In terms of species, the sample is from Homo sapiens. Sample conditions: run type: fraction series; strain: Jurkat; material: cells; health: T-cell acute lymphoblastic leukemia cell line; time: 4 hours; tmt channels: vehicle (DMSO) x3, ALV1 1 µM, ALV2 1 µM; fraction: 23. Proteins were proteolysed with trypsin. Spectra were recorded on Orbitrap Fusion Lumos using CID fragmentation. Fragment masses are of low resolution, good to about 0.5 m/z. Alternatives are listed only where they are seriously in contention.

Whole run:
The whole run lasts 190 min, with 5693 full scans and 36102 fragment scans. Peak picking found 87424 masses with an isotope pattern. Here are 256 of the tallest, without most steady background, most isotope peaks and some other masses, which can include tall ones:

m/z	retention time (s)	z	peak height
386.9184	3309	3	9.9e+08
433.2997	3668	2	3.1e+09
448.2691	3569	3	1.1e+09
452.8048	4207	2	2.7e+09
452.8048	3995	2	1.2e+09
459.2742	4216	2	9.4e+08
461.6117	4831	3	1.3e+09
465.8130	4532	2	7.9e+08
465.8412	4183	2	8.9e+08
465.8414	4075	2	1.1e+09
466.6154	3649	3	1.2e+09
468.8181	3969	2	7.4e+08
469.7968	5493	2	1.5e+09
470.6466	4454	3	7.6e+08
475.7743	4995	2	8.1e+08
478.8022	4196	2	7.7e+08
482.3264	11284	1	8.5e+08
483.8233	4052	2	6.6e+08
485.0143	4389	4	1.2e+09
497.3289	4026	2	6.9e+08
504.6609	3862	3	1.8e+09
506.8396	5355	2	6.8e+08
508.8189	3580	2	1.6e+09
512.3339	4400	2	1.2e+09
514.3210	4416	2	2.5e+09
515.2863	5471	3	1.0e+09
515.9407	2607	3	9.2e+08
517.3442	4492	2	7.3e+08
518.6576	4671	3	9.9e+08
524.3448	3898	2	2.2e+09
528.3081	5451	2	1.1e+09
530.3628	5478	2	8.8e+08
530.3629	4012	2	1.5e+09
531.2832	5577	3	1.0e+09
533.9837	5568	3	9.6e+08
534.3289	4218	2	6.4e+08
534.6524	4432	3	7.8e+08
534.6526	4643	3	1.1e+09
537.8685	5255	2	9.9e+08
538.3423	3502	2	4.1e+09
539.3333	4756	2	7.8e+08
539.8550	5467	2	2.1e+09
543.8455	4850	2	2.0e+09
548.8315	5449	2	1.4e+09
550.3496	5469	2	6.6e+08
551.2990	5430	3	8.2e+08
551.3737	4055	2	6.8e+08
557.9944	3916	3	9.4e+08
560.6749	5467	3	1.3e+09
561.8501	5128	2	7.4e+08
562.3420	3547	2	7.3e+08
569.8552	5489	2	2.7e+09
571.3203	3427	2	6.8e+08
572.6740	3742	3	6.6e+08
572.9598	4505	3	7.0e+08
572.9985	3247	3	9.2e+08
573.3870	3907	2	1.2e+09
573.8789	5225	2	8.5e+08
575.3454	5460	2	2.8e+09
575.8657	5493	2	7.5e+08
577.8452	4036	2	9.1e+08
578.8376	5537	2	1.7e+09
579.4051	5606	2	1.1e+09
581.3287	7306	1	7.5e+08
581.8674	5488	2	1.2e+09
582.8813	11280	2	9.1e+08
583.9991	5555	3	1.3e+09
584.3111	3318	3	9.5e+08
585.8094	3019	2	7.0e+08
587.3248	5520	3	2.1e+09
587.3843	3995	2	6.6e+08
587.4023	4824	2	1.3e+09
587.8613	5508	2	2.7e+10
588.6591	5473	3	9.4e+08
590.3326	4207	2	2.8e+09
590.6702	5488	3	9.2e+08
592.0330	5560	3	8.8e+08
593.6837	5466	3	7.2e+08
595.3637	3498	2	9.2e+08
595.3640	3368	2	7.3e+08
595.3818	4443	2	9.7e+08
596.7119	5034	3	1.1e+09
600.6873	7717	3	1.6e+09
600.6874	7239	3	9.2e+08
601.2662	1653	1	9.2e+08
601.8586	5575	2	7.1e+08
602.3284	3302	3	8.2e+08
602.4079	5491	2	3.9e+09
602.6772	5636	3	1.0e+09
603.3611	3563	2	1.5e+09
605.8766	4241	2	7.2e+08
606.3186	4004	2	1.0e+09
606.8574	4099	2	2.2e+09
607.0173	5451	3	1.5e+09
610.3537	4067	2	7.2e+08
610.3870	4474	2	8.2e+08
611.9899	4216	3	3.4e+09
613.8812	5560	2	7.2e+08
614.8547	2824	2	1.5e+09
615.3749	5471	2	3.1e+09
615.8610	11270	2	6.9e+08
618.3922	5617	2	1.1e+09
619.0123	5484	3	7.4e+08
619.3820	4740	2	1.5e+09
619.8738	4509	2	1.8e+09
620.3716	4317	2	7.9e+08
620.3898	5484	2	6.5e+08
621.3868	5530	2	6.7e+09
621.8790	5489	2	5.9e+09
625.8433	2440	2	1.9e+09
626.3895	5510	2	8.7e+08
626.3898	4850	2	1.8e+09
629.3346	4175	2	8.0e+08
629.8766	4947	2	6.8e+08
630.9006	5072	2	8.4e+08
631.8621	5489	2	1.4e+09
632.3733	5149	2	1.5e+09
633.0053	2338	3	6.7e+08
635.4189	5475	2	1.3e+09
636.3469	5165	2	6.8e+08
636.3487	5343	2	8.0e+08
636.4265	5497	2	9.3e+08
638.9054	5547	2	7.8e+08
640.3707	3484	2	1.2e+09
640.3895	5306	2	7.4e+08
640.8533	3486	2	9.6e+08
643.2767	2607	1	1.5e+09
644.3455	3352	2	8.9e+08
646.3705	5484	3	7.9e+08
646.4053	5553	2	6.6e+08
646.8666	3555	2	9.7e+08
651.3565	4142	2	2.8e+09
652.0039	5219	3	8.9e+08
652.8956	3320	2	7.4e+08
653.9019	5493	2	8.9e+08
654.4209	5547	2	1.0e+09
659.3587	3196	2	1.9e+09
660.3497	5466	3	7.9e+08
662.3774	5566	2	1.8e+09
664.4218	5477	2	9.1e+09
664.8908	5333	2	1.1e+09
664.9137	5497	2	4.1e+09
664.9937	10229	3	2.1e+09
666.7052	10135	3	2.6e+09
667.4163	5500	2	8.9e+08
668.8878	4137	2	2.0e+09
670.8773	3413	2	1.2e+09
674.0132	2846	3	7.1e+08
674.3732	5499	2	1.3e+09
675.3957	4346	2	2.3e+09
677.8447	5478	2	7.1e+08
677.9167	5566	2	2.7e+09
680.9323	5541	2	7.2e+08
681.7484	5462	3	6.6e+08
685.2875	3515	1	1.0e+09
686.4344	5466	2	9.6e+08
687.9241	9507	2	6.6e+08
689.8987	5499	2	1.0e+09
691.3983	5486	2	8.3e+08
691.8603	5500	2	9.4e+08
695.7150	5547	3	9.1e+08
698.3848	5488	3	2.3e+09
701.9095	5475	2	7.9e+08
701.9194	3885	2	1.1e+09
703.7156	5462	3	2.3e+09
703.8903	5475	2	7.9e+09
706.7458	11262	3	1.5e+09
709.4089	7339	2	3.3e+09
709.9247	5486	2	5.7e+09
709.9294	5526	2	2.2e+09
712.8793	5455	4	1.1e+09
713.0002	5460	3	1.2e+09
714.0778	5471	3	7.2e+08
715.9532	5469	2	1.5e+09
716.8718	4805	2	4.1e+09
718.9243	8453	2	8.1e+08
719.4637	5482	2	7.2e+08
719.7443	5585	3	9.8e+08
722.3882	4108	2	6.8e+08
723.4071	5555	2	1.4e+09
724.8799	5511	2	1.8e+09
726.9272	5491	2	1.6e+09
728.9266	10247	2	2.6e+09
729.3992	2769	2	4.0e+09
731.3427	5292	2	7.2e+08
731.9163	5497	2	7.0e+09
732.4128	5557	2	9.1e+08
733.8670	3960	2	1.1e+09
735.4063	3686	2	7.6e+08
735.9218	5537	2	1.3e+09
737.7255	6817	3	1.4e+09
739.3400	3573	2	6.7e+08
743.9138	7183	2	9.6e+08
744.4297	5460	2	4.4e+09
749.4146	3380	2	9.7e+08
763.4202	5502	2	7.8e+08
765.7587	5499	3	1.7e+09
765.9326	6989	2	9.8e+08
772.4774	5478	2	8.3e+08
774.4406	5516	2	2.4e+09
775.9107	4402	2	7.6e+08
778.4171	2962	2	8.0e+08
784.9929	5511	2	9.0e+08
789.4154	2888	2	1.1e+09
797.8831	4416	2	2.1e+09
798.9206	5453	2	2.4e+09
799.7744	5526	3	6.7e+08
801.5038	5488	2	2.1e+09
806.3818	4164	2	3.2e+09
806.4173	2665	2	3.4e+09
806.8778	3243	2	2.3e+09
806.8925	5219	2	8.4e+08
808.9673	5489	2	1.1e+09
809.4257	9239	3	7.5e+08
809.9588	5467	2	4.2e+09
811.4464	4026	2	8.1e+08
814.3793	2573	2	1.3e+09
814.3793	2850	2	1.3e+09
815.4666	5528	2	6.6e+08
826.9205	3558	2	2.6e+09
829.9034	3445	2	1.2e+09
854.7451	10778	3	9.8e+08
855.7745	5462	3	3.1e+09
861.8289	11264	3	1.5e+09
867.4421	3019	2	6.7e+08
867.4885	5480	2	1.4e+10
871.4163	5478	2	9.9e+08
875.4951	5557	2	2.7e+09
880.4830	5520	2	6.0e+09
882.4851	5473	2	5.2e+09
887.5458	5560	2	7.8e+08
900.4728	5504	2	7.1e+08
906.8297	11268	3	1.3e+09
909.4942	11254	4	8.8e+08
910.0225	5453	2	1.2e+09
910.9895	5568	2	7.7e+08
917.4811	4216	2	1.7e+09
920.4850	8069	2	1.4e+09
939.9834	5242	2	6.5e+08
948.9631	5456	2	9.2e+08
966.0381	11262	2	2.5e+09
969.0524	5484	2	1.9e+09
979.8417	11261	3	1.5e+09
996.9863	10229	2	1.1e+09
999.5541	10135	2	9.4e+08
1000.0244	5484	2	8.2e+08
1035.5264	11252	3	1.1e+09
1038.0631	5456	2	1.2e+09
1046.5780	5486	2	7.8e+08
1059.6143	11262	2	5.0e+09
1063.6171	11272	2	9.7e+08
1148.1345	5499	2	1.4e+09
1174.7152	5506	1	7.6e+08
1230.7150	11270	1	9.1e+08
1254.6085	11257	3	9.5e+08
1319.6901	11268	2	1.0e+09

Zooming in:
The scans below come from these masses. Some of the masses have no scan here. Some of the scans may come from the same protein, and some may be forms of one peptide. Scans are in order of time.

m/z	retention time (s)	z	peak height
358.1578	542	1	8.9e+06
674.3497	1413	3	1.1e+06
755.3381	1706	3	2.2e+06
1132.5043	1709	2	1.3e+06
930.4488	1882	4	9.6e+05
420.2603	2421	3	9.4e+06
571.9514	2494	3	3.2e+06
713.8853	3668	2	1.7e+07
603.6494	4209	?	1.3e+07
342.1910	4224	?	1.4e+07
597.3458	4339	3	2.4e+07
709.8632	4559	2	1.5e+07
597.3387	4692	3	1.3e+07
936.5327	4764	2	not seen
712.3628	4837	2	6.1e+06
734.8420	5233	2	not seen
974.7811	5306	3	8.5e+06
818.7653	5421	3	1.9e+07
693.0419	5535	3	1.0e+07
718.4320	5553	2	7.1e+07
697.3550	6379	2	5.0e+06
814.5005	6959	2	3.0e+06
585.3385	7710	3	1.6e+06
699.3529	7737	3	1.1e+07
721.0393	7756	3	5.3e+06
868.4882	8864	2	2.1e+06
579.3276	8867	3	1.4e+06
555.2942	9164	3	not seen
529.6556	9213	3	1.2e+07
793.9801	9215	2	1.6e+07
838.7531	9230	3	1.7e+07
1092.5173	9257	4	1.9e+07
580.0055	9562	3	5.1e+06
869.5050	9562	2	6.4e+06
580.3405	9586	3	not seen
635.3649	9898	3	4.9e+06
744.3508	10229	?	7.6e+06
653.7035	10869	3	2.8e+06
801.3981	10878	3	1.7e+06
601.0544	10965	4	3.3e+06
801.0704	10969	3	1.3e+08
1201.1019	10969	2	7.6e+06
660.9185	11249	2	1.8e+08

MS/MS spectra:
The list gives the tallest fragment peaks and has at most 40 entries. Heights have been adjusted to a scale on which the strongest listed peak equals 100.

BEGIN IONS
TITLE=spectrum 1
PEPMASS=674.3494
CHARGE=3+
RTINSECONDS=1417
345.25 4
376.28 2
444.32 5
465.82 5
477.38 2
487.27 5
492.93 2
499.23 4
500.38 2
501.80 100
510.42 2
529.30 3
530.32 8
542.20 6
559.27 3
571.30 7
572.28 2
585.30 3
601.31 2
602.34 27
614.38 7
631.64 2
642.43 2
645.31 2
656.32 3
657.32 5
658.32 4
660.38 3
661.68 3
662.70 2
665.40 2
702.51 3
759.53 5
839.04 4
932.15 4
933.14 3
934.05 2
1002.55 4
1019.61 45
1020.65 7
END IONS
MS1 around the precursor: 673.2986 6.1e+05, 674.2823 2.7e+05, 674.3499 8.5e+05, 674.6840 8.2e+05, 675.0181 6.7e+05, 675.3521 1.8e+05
Top candidate: [TMT6plex]-DERQEDPYGPQTK[TMT6plex] (prob. 99%)
From: NF-kappa-B-repressing factor (NKRF, O15226)
Ion assignments: b1 at 345.25 | y1 at 376.28 | b5^2 at 444.32 | y2 at 477.38 | b6^2 at 501.80 | y7^2 at 510.42 | a3 at 602.34 | b9^2 at 660.38 | y4 at 702.51 | y5 at 759.53 | y12^2 at 839.04 | b6 at 1002.55 | y7 at 1019.61 | y7 M+1 at 1020.65

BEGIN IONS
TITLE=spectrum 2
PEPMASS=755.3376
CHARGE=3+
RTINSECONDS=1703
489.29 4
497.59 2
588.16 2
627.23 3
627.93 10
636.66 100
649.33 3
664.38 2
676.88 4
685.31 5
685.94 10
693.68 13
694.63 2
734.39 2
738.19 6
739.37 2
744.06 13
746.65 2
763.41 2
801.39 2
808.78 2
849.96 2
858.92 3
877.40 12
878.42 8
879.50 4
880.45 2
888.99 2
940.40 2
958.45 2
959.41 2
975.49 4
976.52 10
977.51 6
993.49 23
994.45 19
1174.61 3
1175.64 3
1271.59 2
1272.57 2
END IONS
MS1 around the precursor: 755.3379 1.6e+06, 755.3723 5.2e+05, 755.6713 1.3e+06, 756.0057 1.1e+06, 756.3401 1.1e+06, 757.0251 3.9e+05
Top candidate: QSGLYDSQNPPTVNNC[Carbamidomethyl]AQDR (prob. 99%)
From: Formin-binding protein 1 (FNBP1, Q96RU3)
Ion assignments: y4 at 489.29 | y11^2 at 636.66 | y5 at 649.33 | b6 at 664.38 | y12^2 at 693.68 | y6 at 763.41 | y7 at 877.40 | y7 M+1 at 878.42 | y8-NH3 at 959.41 | b9-H2O at 975.49 | y8 at 976.52 | y8 M+1 at 977.51 | b9 at 993.49 | y10 at 1174.61 | y10 M+1 at 1175.64 | y11 at 1271.59

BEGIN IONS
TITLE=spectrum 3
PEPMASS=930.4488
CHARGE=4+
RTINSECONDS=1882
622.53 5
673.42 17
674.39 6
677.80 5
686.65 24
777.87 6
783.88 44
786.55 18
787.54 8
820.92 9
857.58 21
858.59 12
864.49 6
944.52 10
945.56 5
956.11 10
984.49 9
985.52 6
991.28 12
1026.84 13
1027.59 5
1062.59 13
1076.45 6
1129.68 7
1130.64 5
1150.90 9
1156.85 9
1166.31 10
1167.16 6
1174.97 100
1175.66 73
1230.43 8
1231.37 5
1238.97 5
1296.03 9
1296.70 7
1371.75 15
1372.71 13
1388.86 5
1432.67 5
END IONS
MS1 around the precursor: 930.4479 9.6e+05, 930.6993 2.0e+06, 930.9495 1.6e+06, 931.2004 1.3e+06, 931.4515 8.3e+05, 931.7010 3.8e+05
Top candidate: [TMT6plex]-NNSQIASGQNQPQAAAGSHQLSMGQPHNAAGPSPH (prob. 90%)
From: Rho GTPase-activating protein 17 (ARHGAP17, Q68EM7)
Ion assignments: b4 at 673.42 | b4 M+1 at 674.39 | b11^2 at 686.65 | b5 at 786.55 | b5 M+1 at 787.54 | b6 at 857.58 | b6 M+1 at 858.59 | b7 at 944.52 | b7 M+1 at 945.56 | y10 at 984.49 | y10 M+1 at 985.52 | y20^2 at 991.28 | y21^2 at 1026.84 | b9 at 1129.68 | b9 M+1 at 1130.64 | y24^2 at 1174.97 | y26^2 or b24-NH3^2 at 1296.03 | b11 at 1371.75 | b11 M+1 at 1372.71

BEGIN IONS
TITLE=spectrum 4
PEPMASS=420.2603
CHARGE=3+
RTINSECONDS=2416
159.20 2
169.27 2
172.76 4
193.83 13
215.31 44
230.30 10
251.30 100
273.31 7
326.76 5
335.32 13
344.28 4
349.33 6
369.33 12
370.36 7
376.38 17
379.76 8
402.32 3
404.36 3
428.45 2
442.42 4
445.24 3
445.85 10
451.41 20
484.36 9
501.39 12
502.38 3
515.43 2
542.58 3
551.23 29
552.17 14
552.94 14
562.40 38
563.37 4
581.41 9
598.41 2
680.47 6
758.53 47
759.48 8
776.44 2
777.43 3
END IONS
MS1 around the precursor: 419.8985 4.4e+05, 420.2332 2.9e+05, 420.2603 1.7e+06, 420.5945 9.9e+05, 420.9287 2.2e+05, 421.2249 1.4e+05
Top candidate: none found

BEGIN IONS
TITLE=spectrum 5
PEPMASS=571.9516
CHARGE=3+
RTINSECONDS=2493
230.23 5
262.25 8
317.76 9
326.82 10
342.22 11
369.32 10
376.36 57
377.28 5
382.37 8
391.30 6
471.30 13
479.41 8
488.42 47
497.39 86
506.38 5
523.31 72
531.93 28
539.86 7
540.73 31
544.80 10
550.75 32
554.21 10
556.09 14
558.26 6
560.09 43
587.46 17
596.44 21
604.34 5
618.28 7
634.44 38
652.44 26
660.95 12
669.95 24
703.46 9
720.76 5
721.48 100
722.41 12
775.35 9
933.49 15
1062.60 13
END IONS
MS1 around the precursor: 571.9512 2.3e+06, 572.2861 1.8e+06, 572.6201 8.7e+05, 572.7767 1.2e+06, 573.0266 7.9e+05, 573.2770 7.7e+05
Top candidate: [TMT6plex]-EFQSPDEEM[Oxidation]K[TMT6plex] (prob. 99%)
From: Splicing factor 3B subunit 1 (SF3B1, O75533)
Ion assignments: y2^2 at 262.25 | b3^2 or y3-H2O^2 at 317.76 | y3^2 at 326.82 | y1 at 376.36 | y1 M+1 at 377.28 | y4^2 at 391.30 | b2-H2O or y6-H2O^2 at 488.42 | y6^2 at 497.39 | y2 at 523.31 | b7^2 or y7-H2O^2 at 531.93 | y7^2 at 540.73 | b8-H2O^2 at 587.46 | b3 at 634.44 | y3 at 652.44 | b9-H2O^2 at 660.95 | b4-H2O at 703.46 | b4 at 721.48 | b4 M+1 at 722.41 | b6 at 933.49 | b7 at 1062.60

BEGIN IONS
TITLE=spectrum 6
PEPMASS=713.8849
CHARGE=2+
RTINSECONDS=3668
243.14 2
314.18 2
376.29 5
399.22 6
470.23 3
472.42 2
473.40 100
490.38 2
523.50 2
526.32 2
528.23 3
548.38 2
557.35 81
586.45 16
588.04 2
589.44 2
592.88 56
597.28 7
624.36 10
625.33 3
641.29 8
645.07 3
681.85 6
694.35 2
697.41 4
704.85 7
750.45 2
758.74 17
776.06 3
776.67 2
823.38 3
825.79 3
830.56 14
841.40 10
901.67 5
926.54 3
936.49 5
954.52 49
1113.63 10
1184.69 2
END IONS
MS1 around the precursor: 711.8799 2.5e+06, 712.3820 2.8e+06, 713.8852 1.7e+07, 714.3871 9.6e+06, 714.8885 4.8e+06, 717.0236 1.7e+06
Top candidate: LEAPDADELPK[TMT6plex] (prob. 99%)
From: Aconitate hydratase, mitochondrial (ACO2, Q99798)
Ion assignments: b2 at 243.14 | b3 at 314.18 | y1 at 376.29 | y2 at 473.40 | b5 at 526.32 | y8-H2O^2 at 548.38 | y8^2 at 557.35 | y3 at 586.45 | y9^2 at 592.88 | b6 at 597.28 | b7-H2O at 694.35 | y4-H2O at 697.41 | precursor-H2O^2 at 704.85 | b8-H2O at 823.38 | y5 at 830.56 | b8 at 841.40 | y6 at 901.67 | a9 at 926.54 | b9-H2O at 936.49 | b9 at 954.52 | y8 at 1113.63 | y9 at 1184.69

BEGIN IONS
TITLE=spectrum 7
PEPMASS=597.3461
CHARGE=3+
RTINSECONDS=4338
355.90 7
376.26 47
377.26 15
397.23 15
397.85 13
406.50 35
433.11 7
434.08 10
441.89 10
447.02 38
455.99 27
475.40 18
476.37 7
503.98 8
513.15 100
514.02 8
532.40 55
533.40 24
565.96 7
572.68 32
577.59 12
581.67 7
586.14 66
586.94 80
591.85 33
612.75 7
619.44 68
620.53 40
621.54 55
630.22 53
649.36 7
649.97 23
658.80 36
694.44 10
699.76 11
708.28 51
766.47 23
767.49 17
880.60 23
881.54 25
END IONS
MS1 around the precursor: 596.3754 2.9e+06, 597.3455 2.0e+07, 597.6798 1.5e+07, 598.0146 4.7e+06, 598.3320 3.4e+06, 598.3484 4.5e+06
Top candidate: [TMT6plex]-TLHETVNFSGVK[TMT6plex] (prob. 99%)
From: Zinc finger MYM-type protein 2 (ZMYM2, Q9UBW7)
Ion assignments: b4^2 at 355.90 | y1 at 376.26 | y1 M+1 at 377.26 | b5^2 at 406.50 | b6^2 at 455.99 | y2 at 475.40 | y2 M+1 at 476.37 | b7-H2O^2 at 503.98 | b7^2 at 513.15 | y3 at 532.40 | y3 M+1 at 533.40 | b8-H2O^2 at 577.59 | y4 at 619.44 | b9^2 at 630.22 | b10-H2O^2 at 649.36 | b10^2 at 658.80 | b11^2 at 708.28 | y5 at 766.47 | y6 at 880.60

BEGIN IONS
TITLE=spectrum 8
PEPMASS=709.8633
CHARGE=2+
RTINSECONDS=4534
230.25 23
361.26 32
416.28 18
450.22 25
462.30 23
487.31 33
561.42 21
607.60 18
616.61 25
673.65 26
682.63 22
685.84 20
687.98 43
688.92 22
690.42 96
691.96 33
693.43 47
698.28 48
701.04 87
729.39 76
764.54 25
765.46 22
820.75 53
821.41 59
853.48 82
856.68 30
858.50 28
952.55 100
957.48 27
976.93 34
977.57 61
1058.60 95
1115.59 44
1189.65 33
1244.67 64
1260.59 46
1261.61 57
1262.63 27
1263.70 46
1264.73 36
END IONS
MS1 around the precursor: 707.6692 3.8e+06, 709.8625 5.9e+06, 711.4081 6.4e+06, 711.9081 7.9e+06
Top candidate: [TMT6plex]-MTVEYVYER (prob. 99%)
From: NF-kappa-B-repressing factor (NKRF, O15226)
Ion assignments: b1 at 361.26 | y3-NH3 at 450.22 | b2 at 462.30 | b3 at 561.42 | b4 at 690.42 | precursor-H2O^2 at 701.04 | y5 at 729.39 | b5 at 853.48 | y6 at 858.50 | b6 at 952.55 | y7 at 957.48 | y8 at 1058.60 | b7 at 1115.59 | b8 at 1244.67

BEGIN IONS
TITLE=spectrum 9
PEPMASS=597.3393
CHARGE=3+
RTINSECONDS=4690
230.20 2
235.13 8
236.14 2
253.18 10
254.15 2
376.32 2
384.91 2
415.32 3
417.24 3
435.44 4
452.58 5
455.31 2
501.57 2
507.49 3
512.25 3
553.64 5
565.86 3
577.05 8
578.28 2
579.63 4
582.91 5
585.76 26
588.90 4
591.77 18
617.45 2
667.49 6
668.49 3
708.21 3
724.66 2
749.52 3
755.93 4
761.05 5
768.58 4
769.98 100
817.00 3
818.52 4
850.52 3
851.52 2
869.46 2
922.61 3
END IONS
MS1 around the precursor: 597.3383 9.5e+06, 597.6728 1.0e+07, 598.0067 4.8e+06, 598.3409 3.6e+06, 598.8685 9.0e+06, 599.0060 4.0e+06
Top candidate: [TMT6plex]-IYWGTATTGK[TMT6plex]PH (prob. 99%)
From: Tyrosine--tRNA ligase, cytoplasmic (YARS1, P54577)
Ion assignments: y2 at 253.18 | y6^2 at 435.44 | precursor-H2O^3 at 591.77 | y4 at 667.49 | y4 M+1 at 668.49 | y11^2 at 724.66 | b4 at 749.52 | y5 at 768.58 | b5 at 850.52 | y6 at 869.46

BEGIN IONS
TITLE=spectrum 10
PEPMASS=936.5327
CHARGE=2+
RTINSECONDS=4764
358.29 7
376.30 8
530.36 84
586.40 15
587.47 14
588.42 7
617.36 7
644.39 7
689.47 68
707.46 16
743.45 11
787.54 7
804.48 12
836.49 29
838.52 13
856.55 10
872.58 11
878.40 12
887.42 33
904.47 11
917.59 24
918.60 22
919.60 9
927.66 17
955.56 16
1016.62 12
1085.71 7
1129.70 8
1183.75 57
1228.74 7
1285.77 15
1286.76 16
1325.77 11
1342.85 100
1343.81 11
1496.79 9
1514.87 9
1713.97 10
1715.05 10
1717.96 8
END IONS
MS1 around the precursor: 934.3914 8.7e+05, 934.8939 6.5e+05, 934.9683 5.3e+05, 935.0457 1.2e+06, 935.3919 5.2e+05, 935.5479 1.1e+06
Top candidate: [TMT6plex]-GAGN[Deamidated]NVLVIDGQQK[TMT6plex] (prob. 75%) or [TMT6plex]-GAGNN[Deamidated]VLVIDGQQK[TMT6plex] (prob. 25%)
Too few site-determining ions to place the modification firmly.
From: Zinc finger MYM-type protein 2 (ZMYM2, Q9UBW7)
Ion assignments (top candidate): y1 at 376.30 | b4 at 530.36 | b5 at 644.39 | y4 at 689.47 | b6 at 743.45 | y5-NH3 at 787.54 | y5 at 804.48 | b7-H2O at 838.52 | b7 at 856.55 | y6 at 917.59 | precursor-H2O^2 at 927.66 | b8 at 955.56 | y7 at 1016.62 | y8 at 1129.70 | b10 at 1183.75 | y9 at 1228.74 | y10-NH3 at 1325.77 | y10 at 1342.85 | y10 M+1 at 1343.81 | b13 at 1496.79 | y12 at 1514.87

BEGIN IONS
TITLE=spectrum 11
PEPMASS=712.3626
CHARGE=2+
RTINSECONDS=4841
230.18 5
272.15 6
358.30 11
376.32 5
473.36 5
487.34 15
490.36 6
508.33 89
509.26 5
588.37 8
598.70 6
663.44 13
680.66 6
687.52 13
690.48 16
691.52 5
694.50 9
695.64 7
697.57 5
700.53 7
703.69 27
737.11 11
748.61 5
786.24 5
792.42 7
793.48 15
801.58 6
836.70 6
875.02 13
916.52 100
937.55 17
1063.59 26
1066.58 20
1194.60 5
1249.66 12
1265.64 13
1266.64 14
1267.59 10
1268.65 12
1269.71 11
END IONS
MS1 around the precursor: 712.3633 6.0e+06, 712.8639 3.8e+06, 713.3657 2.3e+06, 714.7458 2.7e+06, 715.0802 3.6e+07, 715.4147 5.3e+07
Top candidate: [TMT6plex]-QETVNDFWR (prob. 99%)
From: Receptor-type tyrosine-protein phosphatase epsilon (PTPRE, P23469)
Ion assignments: b1 at 358.30 | b2 at 487.34 | y3-H2O at 490.36 | y3 at 508.33 | y3 M+1 at 509.26 | b3 at 588.37 | b4 at 687.52 | precursor-H2O^2 at 703.69 | b5 at 801.58 | b6 at 916.52 | y7 at 937.55 | b7 at 1063.59 | y8 at 1066.58 | b8 at 1249.66

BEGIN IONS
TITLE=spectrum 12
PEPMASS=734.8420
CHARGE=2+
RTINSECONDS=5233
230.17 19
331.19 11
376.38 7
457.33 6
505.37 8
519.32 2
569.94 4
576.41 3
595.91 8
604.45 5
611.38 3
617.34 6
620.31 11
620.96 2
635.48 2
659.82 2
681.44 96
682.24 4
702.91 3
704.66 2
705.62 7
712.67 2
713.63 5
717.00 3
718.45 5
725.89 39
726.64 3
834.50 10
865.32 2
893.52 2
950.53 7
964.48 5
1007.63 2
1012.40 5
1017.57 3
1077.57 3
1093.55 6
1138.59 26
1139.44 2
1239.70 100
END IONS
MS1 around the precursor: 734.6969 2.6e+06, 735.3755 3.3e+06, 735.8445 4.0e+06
Top candidate: [TMT6plex]-GAVFEGC[Carbamidomethyl]GMTPN (prob. 98%)
From: Serine--tRNA ligase, mitochondrial (SARS2, Q9NP81)
Ion assignments: y2 at 230.17 | y3 at 331.19 | b3 at 457.33 | y5 at 519.32 | a4 at 576.41 | b4 at 604.45 | y7-H2O at 718.45 | precursor-H2O^2 at 725.89 | y8 at 865.32 | b7 at 950.53 | b8 at 1007.63 | y9 at 1012.40 | y10-H2O at 1093.55 | b9 at 1138.59 | b9 M+1 at 1139.44 | b10 at 1239.70

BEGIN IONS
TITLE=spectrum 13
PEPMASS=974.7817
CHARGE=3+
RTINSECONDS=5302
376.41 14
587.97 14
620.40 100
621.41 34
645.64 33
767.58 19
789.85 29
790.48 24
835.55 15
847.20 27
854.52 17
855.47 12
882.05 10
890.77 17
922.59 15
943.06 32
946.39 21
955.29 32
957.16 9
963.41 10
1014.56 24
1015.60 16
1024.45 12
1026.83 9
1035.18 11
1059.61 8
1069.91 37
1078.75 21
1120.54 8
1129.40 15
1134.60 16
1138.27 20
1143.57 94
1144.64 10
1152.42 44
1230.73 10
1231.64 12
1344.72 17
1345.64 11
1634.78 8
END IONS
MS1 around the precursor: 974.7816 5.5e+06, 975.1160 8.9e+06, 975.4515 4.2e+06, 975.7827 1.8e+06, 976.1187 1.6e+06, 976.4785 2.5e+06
Top candidate: [TMT6plex]-AVSGYQSHDDSSDNSEC[Carbamidomethyl]SFPFK[TMT6plex] (prob. 99%)
From: Zinc finger MYM-type protein 2 (ZMYM2, Q9UBW7)
Ion assignments: y1 at 376.41 | b9^2 at 587.97 | y3 at 620.40 | y3 M+1 at 621.41 | b10^2 at 645.64 | y4 at 767.58 | b13^2 at 789.85 | b6 at 835.55 | b14^2 at 847.20 | y5 at 854.52 | y5 M+1 at 855.47 | b15^2 at 890.77 | b7 at 922.59 | b16^2 at 955.29 | y6 at 1014.56 | y6 M+1 at 1015.60 | b17^2 at 1035.18 | b8 at 1059.61 | b18-H2O^2 or b18-NH3^2 at 1069.91 | b18^2 at 1078.75 | y7 at 1143.57 | y7 M+1 at 1144.64 | b19^2 at 1152.42 | y8 at 1230.73 | y9 at 1344.72 | y9 M+1 at 1345.64

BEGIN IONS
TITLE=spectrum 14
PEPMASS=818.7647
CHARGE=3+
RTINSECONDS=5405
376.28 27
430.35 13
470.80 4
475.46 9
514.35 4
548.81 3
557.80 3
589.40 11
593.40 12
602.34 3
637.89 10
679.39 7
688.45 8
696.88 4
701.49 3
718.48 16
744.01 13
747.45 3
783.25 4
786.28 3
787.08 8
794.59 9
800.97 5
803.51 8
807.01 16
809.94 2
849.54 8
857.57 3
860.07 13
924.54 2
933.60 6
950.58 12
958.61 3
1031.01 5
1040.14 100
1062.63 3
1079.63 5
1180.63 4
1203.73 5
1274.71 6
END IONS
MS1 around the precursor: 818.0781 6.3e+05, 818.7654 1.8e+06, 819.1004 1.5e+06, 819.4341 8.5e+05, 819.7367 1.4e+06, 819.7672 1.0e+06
Top candidate: [TMT6plex]-TVPGATTTSSAATETMENVK[TMT6plex] (prob. 99%)
From: Transcription initiation factor TFIID subunit 4 (TAF4, O00268)
Ion assignments: y1 at 376.28 | b2 at 430.35 | y2 at 475.46 | y3 at 589.40 | b11-H2O^2 at 593.40 | b11^2 at 602.34 | b12^2 at 637.89 | b13-H2O^2 at 679.39 | b13^2 at 688.45 | y4-NH3 at 701.49 | y4 at 718.48 | b14-H2O^2 at 744.01 | b15-H2O^2 at 794.59 | b15^2 at 803.51 | y5 at 849.54 | b7 at 857.57 | b16-H2O^2 at 860.07 | b17-H2O^2 at 924.54 | y6 at 950.58 | b8 at 958.61 | b19-H2O^2 at 1031.01 | b19^2 at 1040.14 | y7 at 1079.63 | y8 at 1180.63 | b11 at 1203.73 | b12 at 1274.71

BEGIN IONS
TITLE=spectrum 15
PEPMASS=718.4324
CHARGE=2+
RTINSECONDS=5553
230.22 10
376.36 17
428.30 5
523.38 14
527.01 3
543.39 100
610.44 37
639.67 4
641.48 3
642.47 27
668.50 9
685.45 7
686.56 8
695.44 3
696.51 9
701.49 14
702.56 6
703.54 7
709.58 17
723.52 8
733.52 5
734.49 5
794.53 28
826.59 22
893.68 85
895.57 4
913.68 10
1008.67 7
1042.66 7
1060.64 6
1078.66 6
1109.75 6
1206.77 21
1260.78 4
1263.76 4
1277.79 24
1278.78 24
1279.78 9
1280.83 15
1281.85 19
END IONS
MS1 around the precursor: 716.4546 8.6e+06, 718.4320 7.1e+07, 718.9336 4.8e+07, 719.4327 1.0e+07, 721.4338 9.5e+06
Top candidate: [TMT6plex]-PTDVAISFK[TMT6plex] (prob. 90%)
Ion assignments: y1 at 376.36 | b2 at 428.30 | y2 at 523.38 | b3 at 543.39 | y3 at 610.44 | b4 at 642.47 | a5 at 685.45 | b5-H2O at 695.44 | precursor-H2O^2 at 709.58 | y4 at 723.52 | y5 at 794.53 | b6 at 826.59 | y6 at 893.68 | b7-H2O at 895.57 | b7 at 913.68 | y7 at 1008.67 | b8-H2O at 1042.66 | b8 at 1060.64 | y8 at 1109.75

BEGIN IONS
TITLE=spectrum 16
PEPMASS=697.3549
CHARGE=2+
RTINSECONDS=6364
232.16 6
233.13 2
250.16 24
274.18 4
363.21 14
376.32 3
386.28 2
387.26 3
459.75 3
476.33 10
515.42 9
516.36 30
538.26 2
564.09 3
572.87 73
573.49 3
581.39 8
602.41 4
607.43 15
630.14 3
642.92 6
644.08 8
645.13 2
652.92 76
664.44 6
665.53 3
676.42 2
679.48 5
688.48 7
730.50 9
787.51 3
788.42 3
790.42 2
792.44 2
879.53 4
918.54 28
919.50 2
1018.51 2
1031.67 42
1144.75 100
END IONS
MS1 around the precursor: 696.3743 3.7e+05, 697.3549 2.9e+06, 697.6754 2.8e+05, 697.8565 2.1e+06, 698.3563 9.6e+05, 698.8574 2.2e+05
Top candidate: [TMT6plex]-GVESQGMLLC[Carbamidomethyl]A (prob. 99%)
From: Tyrosine--tRNA ligase, cytoplasmic (YARS1, P54577)
Ion assignments: y2-H2O at 232.16 | y2 at 250.16 | y3 at 363.21 | b2 at 386.28 | y4 at 476.33 | b3 at 515.42 | b4 at 602.41 | y5 at 607.43 | y6 at 664.44 | y6 M+1 at 665.53 | precursor-H2O^2 at 688.48 | b5 at 730.50 | b6 at 787.51 | y7 at 792.44 | y8 at 879.53 | b7 at 918.54 | b7 M+1 at 919.50 | b8 at 1031.67 | b9 at 1144.75

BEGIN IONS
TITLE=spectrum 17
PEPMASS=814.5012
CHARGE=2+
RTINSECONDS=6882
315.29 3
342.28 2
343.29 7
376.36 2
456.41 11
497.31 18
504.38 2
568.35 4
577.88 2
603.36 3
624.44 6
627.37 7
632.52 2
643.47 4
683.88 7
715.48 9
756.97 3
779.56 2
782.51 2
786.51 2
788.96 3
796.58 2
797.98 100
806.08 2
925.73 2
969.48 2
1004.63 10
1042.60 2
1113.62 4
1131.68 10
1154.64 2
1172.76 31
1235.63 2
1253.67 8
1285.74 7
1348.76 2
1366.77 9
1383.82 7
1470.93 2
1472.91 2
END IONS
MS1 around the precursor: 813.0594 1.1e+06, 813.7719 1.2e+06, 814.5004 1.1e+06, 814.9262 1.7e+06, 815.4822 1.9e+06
Top candidate: [TMT6plex]-ILPAPQFGAQK[TMT6plex] (prob. 99%)
From: BCAS3 microtubule associated cell migration factor (BCAS3, Q9H6U6)
Ion assignments: a1 at 315.29 | b1 at 343.29 | y1 at 376.36 | b2 at 456.41 | y2 at 504.38 | b4 at 624.44 | y4 at 632.52 | y10^2 at 643.47 | y5 at 779.56 | y7 at 1004.63 | y9 at 1172.76 | y10 at 1285.74

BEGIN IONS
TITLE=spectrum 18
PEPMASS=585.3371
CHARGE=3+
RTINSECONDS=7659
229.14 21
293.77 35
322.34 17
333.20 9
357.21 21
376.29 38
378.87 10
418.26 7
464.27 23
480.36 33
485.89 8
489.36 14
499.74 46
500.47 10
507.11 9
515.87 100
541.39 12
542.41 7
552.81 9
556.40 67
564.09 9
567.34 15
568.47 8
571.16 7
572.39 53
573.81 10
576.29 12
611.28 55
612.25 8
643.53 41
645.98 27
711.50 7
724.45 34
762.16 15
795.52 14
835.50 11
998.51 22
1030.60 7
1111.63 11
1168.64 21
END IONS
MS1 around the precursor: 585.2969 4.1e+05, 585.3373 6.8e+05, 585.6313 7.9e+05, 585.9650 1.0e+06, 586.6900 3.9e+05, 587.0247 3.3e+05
Top candidate: [TMT6plex]-TM[Oxidation]PPYYLGPLK[TMT6plex] (prob. 99%)
From: Integrator complex subunit 6 (INTS6, Q9UL03)
Ion assignments: y3^2 at 293.77 | y4^2 at 322.34 | y1 at 376.29 | y5^2 at 378.87 | b5^2 at 418.26 | y2 at 489.36 | b6^2 at 499.74 | b7^2 at 556.40 | y4 at 643.53 | b5 at 835.50 | b6 at 998.51 | b7 at 1111.63 | b8 at 1168.64

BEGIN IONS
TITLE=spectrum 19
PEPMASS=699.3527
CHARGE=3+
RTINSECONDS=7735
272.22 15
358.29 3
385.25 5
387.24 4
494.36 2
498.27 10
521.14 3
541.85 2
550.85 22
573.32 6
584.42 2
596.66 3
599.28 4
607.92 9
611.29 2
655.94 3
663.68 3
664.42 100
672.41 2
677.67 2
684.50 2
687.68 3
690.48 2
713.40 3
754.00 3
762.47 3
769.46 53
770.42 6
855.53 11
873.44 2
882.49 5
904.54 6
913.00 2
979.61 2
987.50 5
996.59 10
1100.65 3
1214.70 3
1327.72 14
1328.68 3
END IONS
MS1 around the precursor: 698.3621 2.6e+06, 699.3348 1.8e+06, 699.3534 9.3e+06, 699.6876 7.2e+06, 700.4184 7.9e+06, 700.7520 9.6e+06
Top candidate: [TMT6plex]-QPEEC[Carbamidomethyl]NLNLPVWDPR (prob. 99%)
From: Poly(A) polymerase alpha (PAPOLA, P51003)
Ion assignments: y2 at 272.22 | b1 at 358.29 | y6^2 at 385.25 | y3 at 387.24 | b6^2 at 494.36 | b7^2 at 550.85 | y4 at 573.32 | b3 at 584.42 | b8^2 at 607.92 | b9^2 at 664.42 | y5 at 672.41 | b4 at 713.40 | b11^2 at 762.47 | y6 at 769.46 | y6 M+1 at 770.42 | b12^2 or b5-H2O at 855.53 | b5 at 873.44 | y7 at 882.49 | b6 at 987.50 | y8 at 996.59 | b7 at 1100.65 | b8 at 1214.70 | b9 at 1327.72 | b9 M+1 at 1328.68

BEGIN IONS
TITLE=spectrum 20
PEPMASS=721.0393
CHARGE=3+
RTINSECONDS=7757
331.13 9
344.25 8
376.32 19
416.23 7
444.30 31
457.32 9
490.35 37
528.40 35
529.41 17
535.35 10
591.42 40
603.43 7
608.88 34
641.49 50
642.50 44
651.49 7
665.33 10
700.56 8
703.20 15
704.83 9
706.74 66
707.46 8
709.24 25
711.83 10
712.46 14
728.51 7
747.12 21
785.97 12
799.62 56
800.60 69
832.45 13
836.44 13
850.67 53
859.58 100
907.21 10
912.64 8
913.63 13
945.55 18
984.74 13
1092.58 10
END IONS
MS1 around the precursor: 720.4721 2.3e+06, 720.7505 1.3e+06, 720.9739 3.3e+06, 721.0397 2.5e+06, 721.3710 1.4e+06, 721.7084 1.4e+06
Top candidate: TTQIPQYLFEEGYTNK[TMT6plex] (prob. 99%)
From: Pre-mRNA-splicing factor ATP-dependent RNA helicase DHX16 (DHX16, O60231)
Ion assignments: b3 at 331.13 | y1 at 376.32 | a4 at 416.23 | b4 at 444.30 | y2 at 490.35 | y7^2 at 535.35 | y3 at 591.42 | y8^2 at 608.88 | b6-H2O at 651.49 | y9^2 at 665.33 | b12^2 at 704.83 | y10^2 at 747.12 | b13^2 at 785.97 | b7 at 832.45 | b14^2 at 836.44 | y12^2 at 859.58 | y13-H2O^2 at 907.21 | b8 at 945.55 | b9 at 1092.58

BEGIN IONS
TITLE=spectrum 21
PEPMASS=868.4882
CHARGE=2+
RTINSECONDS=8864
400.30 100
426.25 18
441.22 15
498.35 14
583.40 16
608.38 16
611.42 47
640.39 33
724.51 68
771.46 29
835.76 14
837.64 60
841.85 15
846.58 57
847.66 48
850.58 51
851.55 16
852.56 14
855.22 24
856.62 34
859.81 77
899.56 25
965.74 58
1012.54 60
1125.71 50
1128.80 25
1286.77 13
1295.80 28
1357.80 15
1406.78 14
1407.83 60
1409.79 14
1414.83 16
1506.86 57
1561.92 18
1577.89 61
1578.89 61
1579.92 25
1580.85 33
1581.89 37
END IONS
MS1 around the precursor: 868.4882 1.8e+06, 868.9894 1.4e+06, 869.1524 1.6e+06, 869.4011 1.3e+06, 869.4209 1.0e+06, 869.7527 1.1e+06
Top candidate: [TMT6plex]-PNGLILQYGTAGFR (prob. 99%)
From: Phosphoacetylglucosamine mutase (PGM3, O95394)
Ion assignments: b2 or y8-H2O^2 at 441.22 | b3 at 498.35 | a4 at 583.40 | y6 at 608.38 | b4 at 611.42 | b5 at 724.51 | y7 at 771.46 | b6 at 837.64 | precursor-H2O^2 at 859.81 | y8 at 899.56 | b7 at 965.74 | y9 at 1012.54 | y10 at 1125.71 | b8 at 1128.80 | b10 at 1286.77 | y12 at 1295.80 | b11 at 1357.80 | y13 at 1409.79 | b12 at 1414.83 | b13 at 1561.92

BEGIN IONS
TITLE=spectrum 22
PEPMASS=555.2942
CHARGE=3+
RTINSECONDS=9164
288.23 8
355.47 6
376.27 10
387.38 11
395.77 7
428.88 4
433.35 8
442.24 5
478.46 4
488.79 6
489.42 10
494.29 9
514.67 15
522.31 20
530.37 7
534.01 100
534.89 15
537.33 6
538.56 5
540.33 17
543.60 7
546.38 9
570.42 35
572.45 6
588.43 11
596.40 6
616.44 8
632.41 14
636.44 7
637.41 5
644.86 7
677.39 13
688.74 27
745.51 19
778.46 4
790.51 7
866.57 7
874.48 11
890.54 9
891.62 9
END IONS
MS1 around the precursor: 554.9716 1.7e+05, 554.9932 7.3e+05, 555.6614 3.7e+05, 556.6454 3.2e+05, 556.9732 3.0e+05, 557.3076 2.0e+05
Top candidate: [TMT6plex]-WSNAGELM[Oxidation]ELIR (prob. 99%)
From: Translation initiation factor eIF2B subunit beta (EIF2B2, P49770)
Ion assignments: y2 at 288.23 | y6^2 at 395.77 | b6-H2O^2 at 428.88 | y8^2 at 488.79 | b7^2 at 494.29 | y4 at 530.37 | y10-H2O^2 at 572.45 | b9^2 at 632.41 | y5 at 677.39 | b10^2 at 688.74 | b5 or b11^2 at 745.51 | y6 at 790.51 | b6 at 874.48

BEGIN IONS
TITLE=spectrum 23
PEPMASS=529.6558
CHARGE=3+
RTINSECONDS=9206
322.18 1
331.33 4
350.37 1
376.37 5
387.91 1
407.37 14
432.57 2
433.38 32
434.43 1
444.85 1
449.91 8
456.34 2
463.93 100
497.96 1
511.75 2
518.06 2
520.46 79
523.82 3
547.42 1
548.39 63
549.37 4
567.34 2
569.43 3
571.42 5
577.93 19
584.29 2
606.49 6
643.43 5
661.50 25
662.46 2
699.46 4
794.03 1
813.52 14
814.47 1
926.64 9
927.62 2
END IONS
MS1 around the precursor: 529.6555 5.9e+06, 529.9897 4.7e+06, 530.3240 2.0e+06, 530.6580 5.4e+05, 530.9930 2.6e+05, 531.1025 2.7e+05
Top candidate: [TMT6plex]-ELVQNLLDGK[TMT6plex] (prob. 99%)
From: Transcription initiation factor TFIID subunit 4 (TAF4, O00268)
Ion assignments: y1 at 376.37 | b5^2 at 407.37 | y2 at 433.38 | y2 M+1 at 434.43 | b6^2 at 463.93 | b7^2 at 520.46 | precursor-H2O^3 at 523.82 | y3 at 548.39 | b3 at 571.42 | b8^2 at 577.93 | y4-H2O at 643.43 | y4 at 661.50 | y4 M+1 at 662.46 | b4 at 699.46 | b5 at 813.52 | b5 M+1 at 814.47 | b6 at 926.64 | b6 M+1 at 927.62

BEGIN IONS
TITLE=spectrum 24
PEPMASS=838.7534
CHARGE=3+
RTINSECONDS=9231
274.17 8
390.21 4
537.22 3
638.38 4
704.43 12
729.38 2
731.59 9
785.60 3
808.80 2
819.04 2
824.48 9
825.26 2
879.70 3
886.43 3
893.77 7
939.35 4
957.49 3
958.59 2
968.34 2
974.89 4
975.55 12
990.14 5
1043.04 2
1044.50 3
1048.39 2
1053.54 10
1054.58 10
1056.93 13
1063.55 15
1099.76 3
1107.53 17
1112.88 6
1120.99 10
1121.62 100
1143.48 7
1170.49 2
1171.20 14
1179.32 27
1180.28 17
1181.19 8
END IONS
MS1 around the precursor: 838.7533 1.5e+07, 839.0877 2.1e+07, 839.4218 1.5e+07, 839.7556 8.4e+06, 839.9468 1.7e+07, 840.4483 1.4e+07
Top candidate: [TMT6plex]-C[Carbamidomethyl]FTFTASFNRPNLYYEVR (prob. 99%)
From: ATP-dependent DNA helicase Q1 (RECQL, P46063)
Ion assignments: y2 at 274.17 | b1 at 390.21 | b2 at 537.22 | b3 at 638.38 | y5 at 729.38 | b10^2 at 731.59 | y6-H2O at 824.48 | b5 at 886.43 | b6 at 957.49 | b14^2 at 974.89 | b7 at 1044.50 | y8 at 1053.54 | b15^2 at 1056.93 | b16^2 at 1120.99 | b17^2 at 1170.49

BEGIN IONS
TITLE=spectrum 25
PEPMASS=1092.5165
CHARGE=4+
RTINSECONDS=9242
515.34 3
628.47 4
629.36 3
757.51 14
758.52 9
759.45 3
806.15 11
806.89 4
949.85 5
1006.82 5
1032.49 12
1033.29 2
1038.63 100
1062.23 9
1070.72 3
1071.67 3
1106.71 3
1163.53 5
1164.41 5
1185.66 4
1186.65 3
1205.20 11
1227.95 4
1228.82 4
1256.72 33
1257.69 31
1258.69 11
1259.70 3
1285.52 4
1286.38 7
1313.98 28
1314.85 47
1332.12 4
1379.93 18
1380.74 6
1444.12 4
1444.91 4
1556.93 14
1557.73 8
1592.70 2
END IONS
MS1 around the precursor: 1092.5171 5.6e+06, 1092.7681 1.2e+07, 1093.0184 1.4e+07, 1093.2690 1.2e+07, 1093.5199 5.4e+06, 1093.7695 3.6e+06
Top candidate: [TMT6plex]-EGVIEPDTDAPQEMGDENAEITEEMMDQANDK[TMT6plex]K[TMT6plex] (prob. 90%)
From: Hsc70-interacting protein (ST13, P50502)
Ion assignments: b3 at 515.34 | b4 at 628.47 | b5 at 757.51 | b5 M+1 at 758.52 | b13^2 at 806.15 | y16^2 at 1163.53 | b9 at 1185.66 | b9 M+1 at 1186.65 | y17^2 at 1227.95 | b10 at 1256.72 | b10 M+1 at 1257.69 | b22^2 at 1286.38 | y19^2 at 1313.98 | y21^2 at 1444.12 | b13-H2O at 1592.70

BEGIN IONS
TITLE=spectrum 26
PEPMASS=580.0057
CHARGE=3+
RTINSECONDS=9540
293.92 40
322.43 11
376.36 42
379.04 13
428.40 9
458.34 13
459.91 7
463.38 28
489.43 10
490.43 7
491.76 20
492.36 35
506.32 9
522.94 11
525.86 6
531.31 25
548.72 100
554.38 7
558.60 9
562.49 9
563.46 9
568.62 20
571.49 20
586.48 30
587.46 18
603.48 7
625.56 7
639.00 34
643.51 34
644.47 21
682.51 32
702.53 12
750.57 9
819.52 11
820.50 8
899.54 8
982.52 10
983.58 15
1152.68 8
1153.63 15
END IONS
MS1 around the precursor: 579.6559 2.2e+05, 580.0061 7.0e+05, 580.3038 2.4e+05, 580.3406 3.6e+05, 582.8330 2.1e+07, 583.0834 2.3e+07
Against scan 18, the neutral mass is about 15.99 Da lighter. Shared peaks include that scan's y1, y2, y3^2, y4, y4^2 and y5^2. Shifted by that mass, divided by the ion's charge: scan 18's b5 to 819.52, b6 to 982.52, b6^2 to 491.76, b7^2 to 548.72, b8 to 1152.68.
Top candidate: [TMT6plex]-TMPPYYLGPLK[TMT6plex] (prob. 99%)
From: Integrator complex subunit 6 (INTS6, Q9UL03)
Ion assignments: y3^2 at 293.92 | y4^2 at 322.43 | y1 at 376.36 | y5^2 at 379.04 | y2 at 489.43 | b6^2 at 491.76 | a3 at 531.31 | b7^2 at 548.72 | y3 at 586.48 | y9^2 at 639.00 | y4 at 643.51 | b5 at 819.52 | b5 M+1 at 820.50 | b6 at 982.52 | b8 at 1152.68

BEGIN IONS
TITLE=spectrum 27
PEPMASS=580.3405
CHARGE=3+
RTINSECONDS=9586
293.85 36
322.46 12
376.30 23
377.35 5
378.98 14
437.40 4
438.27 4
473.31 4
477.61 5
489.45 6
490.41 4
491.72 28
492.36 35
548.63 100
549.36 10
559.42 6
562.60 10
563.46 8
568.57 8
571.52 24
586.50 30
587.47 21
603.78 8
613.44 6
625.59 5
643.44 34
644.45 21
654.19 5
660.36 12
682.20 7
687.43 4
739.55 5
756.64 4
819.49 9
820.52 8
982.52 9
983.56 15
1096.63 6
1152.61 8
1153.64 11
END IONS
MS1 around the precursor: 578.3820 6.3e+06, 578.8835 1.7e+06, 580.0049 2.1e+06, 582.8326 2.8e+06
Top candidate: [TMT6plex]-TMPPYYLGPLK[TMT6plex] picked at isotope +1 (prob. 99%)
From: Integrator complex subunit 6 (INTS6, Q9UL03)
Ion assignments: y3^2 at 293.85 | y4^2 at 322.46 | y1 at 376.30 | y1 M+1 at 377.35 | y5^2 at 378.98 | y2 at 489.45 | b6^2 at 491.72 | b7^2 at 548.63 | b3 at 559.42 | y3 at 586.50 | y4 at 643.44 | y5-NH3 at 739.55 | y5 at 756.64 | b5 at 819.49 | b6 at 982.52 | b8 at 1152.61

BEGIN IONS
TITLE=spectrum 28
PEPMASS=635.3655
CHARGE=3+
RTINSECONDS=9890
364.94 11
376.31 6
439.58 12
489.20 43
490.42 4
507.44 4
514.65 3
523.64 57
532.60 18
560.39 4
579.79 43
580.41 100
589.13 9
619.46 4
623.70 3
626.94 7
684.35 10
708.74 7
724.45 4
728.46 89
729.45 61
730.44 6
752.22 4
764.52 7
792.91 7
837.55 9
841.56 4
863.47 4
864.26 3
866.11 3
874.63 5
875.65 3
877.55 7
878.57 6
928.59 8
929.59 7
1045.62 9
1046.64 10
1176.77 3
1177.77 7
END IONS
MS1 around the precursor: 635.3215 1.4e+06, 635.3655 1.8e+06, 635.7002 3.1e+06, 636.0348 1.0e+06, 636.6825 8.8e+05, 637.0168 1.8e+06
Top candidate: [TMT6plex]-NSYLGLVSLPAASVAGR (prob. 90%)
From: Disabled homolog 2-interacting protein (DAB2IP, Q5VWQ8)
Ion assignments: y8^2 at 364.94 | b6^2 at 439.58 | y5 at 489.20 | b8-H2O^2 at 523.64 | b8^2 at 532.60 | y6 at 560.39 | b9-H2O^2 at 579.79 | b9^2 at 589.13 | y8 at 728.46 | b5 at 764.52 | y9 at 841.56 | b6 at 877.55 | y10 at 928.59 | b8-H2O at 1045.62 | b8-NH3 at 1046.64 | b9 at 1176.77

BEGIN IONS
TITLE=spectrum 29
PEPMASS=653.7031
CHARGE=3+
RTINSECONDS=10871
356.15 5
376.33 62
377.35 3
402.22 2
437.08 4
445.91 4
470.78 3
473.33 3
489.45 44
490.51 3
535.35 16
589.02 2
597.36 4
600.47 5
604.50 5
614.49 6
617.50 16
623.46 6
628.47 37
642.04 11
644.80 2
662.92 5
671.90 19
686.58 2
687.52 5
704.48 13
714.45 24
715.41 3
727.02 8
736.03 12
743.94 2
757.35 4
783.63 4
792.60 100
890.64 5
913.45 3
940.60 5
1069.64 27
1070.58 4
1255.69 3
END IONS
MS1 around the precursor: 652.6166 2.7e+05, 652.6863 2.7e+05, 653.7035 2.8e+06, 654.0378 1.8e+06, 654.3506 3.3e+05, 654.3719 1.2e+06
Top candidate: [TMT6plex]-GISLNPEQ[Deamidated]WSQLK[TMT6plex] (prob. 98%)
From: Activated RNA polymerase II transcriptional coactivator p15 (SUB1, P53999)
Ion assignments: y1 at 376.33 | y1 M+1 at 377.35 | y5^2 at 445.91 | b7^2 at 470.78 | y2 at 489.45 | y2 M+1 at 490.51 | b8^2 at 535.35 | y8-H2O^2 at 614.49 | y3 at 617.50 | y8^2 at 623.46 | b9^2 at 628.47 | b10-H2O^2 at 662.92 | y4-NH3 at 687.52 | y4 at 704.48 | b5 at 714.45 | b5 M+1 at 715.41 | b11-H2O^2 at 727.02 | b11^2 at 736.03 | b12^2 at 792.60 | y5 at 890.64 | b7 at 940.60 | b8 at 1069.64 | b8 M+1 at 1070.58 | b9 at 1255.69

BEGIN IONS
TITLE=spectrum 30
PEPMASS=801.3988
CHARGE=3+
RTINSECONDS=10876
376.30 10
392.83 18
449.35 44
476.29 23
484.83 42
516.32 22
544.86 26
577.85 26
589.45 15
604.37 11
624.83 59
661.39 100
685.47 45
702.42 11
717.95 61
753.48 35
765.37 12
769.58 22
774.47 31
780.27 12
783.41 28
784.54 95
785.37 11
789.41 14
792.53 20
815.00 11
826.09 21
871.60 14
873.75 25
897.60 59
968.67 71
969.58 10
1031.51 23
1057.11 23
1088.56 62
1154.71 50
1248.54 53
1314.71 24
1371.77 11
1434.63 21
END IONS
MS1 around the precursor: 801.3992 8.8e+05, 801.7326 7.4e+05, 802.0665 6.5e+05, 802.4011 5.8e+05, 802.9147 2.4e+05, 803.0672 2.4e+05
Top candidate: [TMT6plex]-DLGGIVLAN[Deamidated]AC[Carbamidomethyl]GPC[Carbamidomethyl]IGQWDR (prob. 95%)
From: Aconitate hydratase, mitochondrial (ACO2, Q99798)
Ion assignments: b6^2 at 392.83 | b7^2 at 449.35 | y3 at 476.29 | b8^2 at 484.83 | y8^2 at 516.32 | y9^2 at 544.86 | b10^2 at 577.85 | y4 at 604.37 | y10^2 at 624.83 | y5 at 661.39 | b5 at 685.47 | y12^2 at 717.95 | y13^2 at 753.48 | y6 at 774.47 | b6 at 784.54 | b6 M+1 at 785.37 | b14^2 at 815.00 | b15^2 at 871.60 | b7 at 897.60 | b8 at 968.67 | b8 M+1 at 969.58 | y8 at 1031.51 | b18^2 at 1057.11 | y9 at 1088.56 | b10 at 1154.71 | y10 at 1248.54 | b11 at 1314.71 | b12 at 1371.77 | y12 at 1434.63

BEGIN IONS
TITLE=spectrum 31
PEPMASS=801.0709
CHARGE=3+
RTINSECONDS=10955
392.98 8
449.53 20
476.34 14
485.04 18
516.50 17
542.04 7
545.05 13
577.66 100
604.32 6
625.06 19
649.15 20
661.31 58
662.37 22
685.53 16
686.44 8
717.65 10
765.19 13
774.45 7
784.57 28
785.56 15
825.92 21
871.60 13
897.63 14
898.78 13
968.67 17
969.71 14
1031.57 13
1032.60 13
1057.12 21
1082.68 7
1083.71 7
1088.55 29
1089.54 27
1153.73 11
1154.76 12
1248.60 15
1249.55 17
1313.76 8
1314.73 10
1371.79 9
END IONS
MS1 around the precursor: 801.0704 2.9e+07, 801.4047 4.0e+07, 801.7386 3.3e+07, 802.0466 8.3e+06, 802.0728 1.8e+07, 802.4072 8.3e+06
Compared with scan 30, the neutral mass is about 0.98 Da lighter. Shared peaks include that scan's y6, y8, y8^2, y9, y9^2, y10, y10^2 and y12^2.
Top candidate: [TMT6plex]-DLGGIVLANAC[Carbamidomethyl]GPC[Carbamidomethyl]IGQWDR (prob. 99%)
From: Aconitate hydratase, mitochondrial (ACO2, Q99798)
Ion assignments: b6^2 at 392.98 | b7^2 at 449.53 | y3 at 476.34 | b8^2 at 485.04 | y8^2 at 516.50 | b9^2 at 542.04 | y9^2 at 545.05 | b10^2 at 577.66 | y4 at 604.32 | y10^2 at 625.06 | y5 at 661.31 | y5 M+1 at 662.37 | b5 at 685.53 | b5 M+1 at 686.44 | y12^2 at 717.65 | y6 at 774.45 | b6 at 784.57 | b6 M+1 at 785.56 | b7 at 897.63 | b8 at 968.67 | y8 at 1031.57 | b9 at 1082.68 | y9 at 1088.55 | b10 at 1153.73 | y10 at 1248.60 | b11 at 1313.76

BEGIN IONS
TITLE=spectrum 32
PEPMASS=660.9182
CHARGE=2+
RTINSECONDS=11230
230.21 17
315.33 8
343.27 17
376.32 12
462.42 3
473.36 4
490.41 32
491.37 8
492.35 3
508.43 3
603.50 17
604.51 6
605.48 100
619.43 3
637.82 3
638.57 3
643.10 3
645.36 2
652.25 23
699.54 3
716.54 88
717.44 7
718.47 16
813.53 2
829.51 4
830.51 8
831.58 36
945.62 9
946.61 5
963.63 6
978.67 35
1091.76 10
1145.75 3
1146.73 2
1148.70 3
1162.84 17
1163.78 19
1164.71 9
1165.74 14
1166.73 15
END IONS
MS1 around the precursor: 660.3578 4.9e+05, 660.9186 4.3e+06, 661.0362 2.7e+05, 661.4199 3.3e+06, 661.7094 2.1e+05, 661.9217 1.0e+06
Top candidate: [TMT6plex]-LFDLLNK[TMT6plex] (prob. 95%)
From: Kinesin-like protein KIF2C (KIF2C, Q99661)
Ion assignments: a1 at 315.33 | b1 at 343.27 | y1 at 376.32 | a2 at 462.42 | y2 or b2 at 490.41 | y3 at 603.50 | y3 M+1 at 604.51 | b3 at 605.48 | precursor-H2O^2 at 652.25 | y4-NH3 at 699.54 | y4 at 716.54 | y4 M+1 at 717.44 | b4 at 718.47 | y5 at 831.58 | b6 at 945.62 | b6 M+1 at 946.61 | y6 at 978.67

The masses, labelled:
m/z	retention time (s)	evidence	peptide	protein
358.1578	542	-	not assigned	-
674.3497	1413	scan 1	[TMT6plex]-DERQEDPYGPQTK[TMT6plex]	NKRF
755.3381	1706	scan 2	QSGLYDSQNPPTVNNC[Carbamidomethyl]AQDR	FNBP1
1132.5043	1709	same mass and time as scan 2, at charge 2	QSGLYDSQNPPTVNNC[Carbamidomethyl]AQDR	FNBP1
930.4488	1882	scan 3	[TMT6plex]-NNSQIASGQNQPQAAAGSHQLSMGQPHNAAGPSPH	ARHGAP17
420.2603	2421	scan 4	not assigned	-
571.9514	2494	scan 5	[TMT6plex]-EFQSPDEEM[Oxidation]K[TMT6plex]	SF3B1
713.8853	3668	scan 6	LEAPDADELPK[TMT6plex]	ACO2
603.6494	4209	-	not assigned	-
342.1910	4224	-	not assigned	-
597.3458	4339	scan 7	[TMT6plex]-TLHETVNFSGVK[TMT6plex]	ZMYM2
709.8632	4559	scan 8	[TMT6plex]-MTVEYVYER	NKRF
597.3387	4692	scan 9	[TMT6plex]-IYWGTATTGK[TMT6plex]PH	YARS1
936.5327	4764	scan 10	[TMT6plex]-GAGN[Deamidated]NVLVIDGQQK[TMT6plex] (site uncertain)	ZMYM2
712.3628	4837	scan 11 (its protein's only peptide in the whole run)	[TMT6plex]-QETVNDFWR	PTPRE (rests on one peptide)
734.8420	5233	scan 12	[TMT6plex]-GAVFEGC[Carbamidomethyl]GMTPN	SARS2
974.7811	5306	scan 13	[TMT6plex]-AVSGYQSHDDSSDNSEC[Carbamidomethyl]SFPFK[TMT6plex]	ZMYM2
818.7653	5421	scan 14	[TMT6plex]-TVPGATTTSSAATETMENVK[TMT6plex]	TAF4
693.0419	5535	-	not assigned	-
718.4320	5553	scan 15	[TMT6plex]-PTDVAISFK[TMT6plex]	-
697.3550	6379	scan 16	[TMT6plex]-GVESQGMLLC[Carbamidomethyl]A	YARS1
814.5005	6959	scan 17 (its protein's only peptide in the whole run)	[TMT6plex]-ILPAPQFGAQK[TMT6plex]	BCAS3 (rests on one peptide)
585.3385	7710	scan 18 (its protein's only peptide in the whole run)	[TMT6plex]-TM[Oxidation]PPYYLGPLK[TMT6plex]	INTS6 (rests on one peptide)
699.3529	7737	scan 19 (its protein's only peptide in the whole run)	[TMT6plex]-QPEEC[Carbamidomethyl]NLNLPVWDPR	PAPOLA (rests on one peptide)
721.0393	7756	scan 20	TTQIPQYLFEEGYTNK[TMT6plex]	DHX16
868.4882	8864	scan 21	[TMT6plex]-PNGLILQYGTAGFR	PGM3
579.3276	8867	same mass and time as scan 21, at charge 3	[TMT6plex]-PNGLILQYGTAGFR	PGM3
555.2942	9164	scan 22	[TMT6plex]-WSNAGELM[Oxidation]ELIR	EIF2B2
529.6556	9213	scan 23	[TMT6plex]-ELVQNLLDGK[TMT6plex]	TAF4
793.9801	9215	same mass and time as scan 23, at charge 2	[TMT6plex]-ELVQNLLDGK[TMT6plex]	TAF4
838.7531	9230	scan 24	[TMT6plex]-C[Carbamidomethyl]FTFTASFNRPNLYYEVR	RECQL
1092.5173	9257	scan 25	[TMT6plex]-EGVIEPDTDAPQEMGDENAEITEEMMDQANDK[TMT6plex]K[TMT6plex]	ST13
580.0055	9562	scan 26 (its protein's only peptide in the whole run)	[TMT6plex]-TMPPYYLGPLK[TMT6plex]	INTS6 (rests on one peptide)
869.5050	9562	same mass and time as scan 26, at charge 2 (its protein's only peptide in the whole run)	[TMT6plex]-TMPPYYLGPLK[TMT6plex]	INTS6 (rests on one peptide)
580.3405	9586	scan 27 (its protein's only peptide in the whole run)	[TMT6plex]-TMPPYYLGPLK[TMT6plex] picked at isotope +1	INTS6 (rests on one peptide)
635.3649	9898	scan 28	[TMT6plex]-NSYLGLVSLPAASVAGR	DAB2IP
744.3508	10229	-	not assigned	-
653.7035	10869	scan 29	[TMT6plex]-GISLNPEQ[Deamidated]WSQLK[TMT6plex]	SUB1
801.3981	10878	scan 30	[TMT6plex]-DLGGIVLAN[Deamidated]AC[Carbamidomethyl]GPC[Carbamidomethyl]IGQWDR	ACO2
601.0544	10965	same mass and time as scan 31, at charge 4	[TMT6plex]-DLGGIVLANAC[Carbamidomethyl]GPC[Carbamidomethyl]IGQWDR	ACO2
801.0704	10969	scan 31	[TMT6plex]-DLGGIVLANAC[Carbamidomethyl]GPC[Carbamidomethyl]IGQWDR	ACO2
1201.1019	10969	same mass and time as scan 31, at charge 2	[TMT6plex]-DLGGIVLANAC[Carbamidomethyl]GPC[Carbamidomethyl]IGQWDR	ACO2
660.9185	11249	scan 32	[TMT6plex]-LFDLLNK[TMT6plex]	KIF2C

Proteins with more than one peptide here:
- Scans 1 and 8: 2 peptides of NF-kappa-B-repressing factor (NKRF, O15226). These scans cover residues 69-81 and 464-472 of its 690 residues.
- Scans 6, 30 and 31: 2 peptides of Aconitate hydratase, mitochondrial (ACO2, Q99798). These scans cover residues 438-457 and 524-534 of its 780 residues.
- Scans 7, 10 and 13: 3 peptides of Zinc finger MYM-type protein 2 (ZMYM2, Q9UBW7). These scans cover residues 478-491, 689-700 and 1050-1071 of its 1377 residues.
- Scans 9 and 16: 2 peptides of Tyrosine--tRNA ligase, cytoplasmic (YARS1, P54577). These scans cover residues 38-49 and 433-443 of its 528 residues.
- Scans 14 and 23: 2 peptides of Transcription initiation factor TFIID subunit 4 (TAF4, O00268). These scans cover residues 575-594 and 622-631 of its 1085 residues.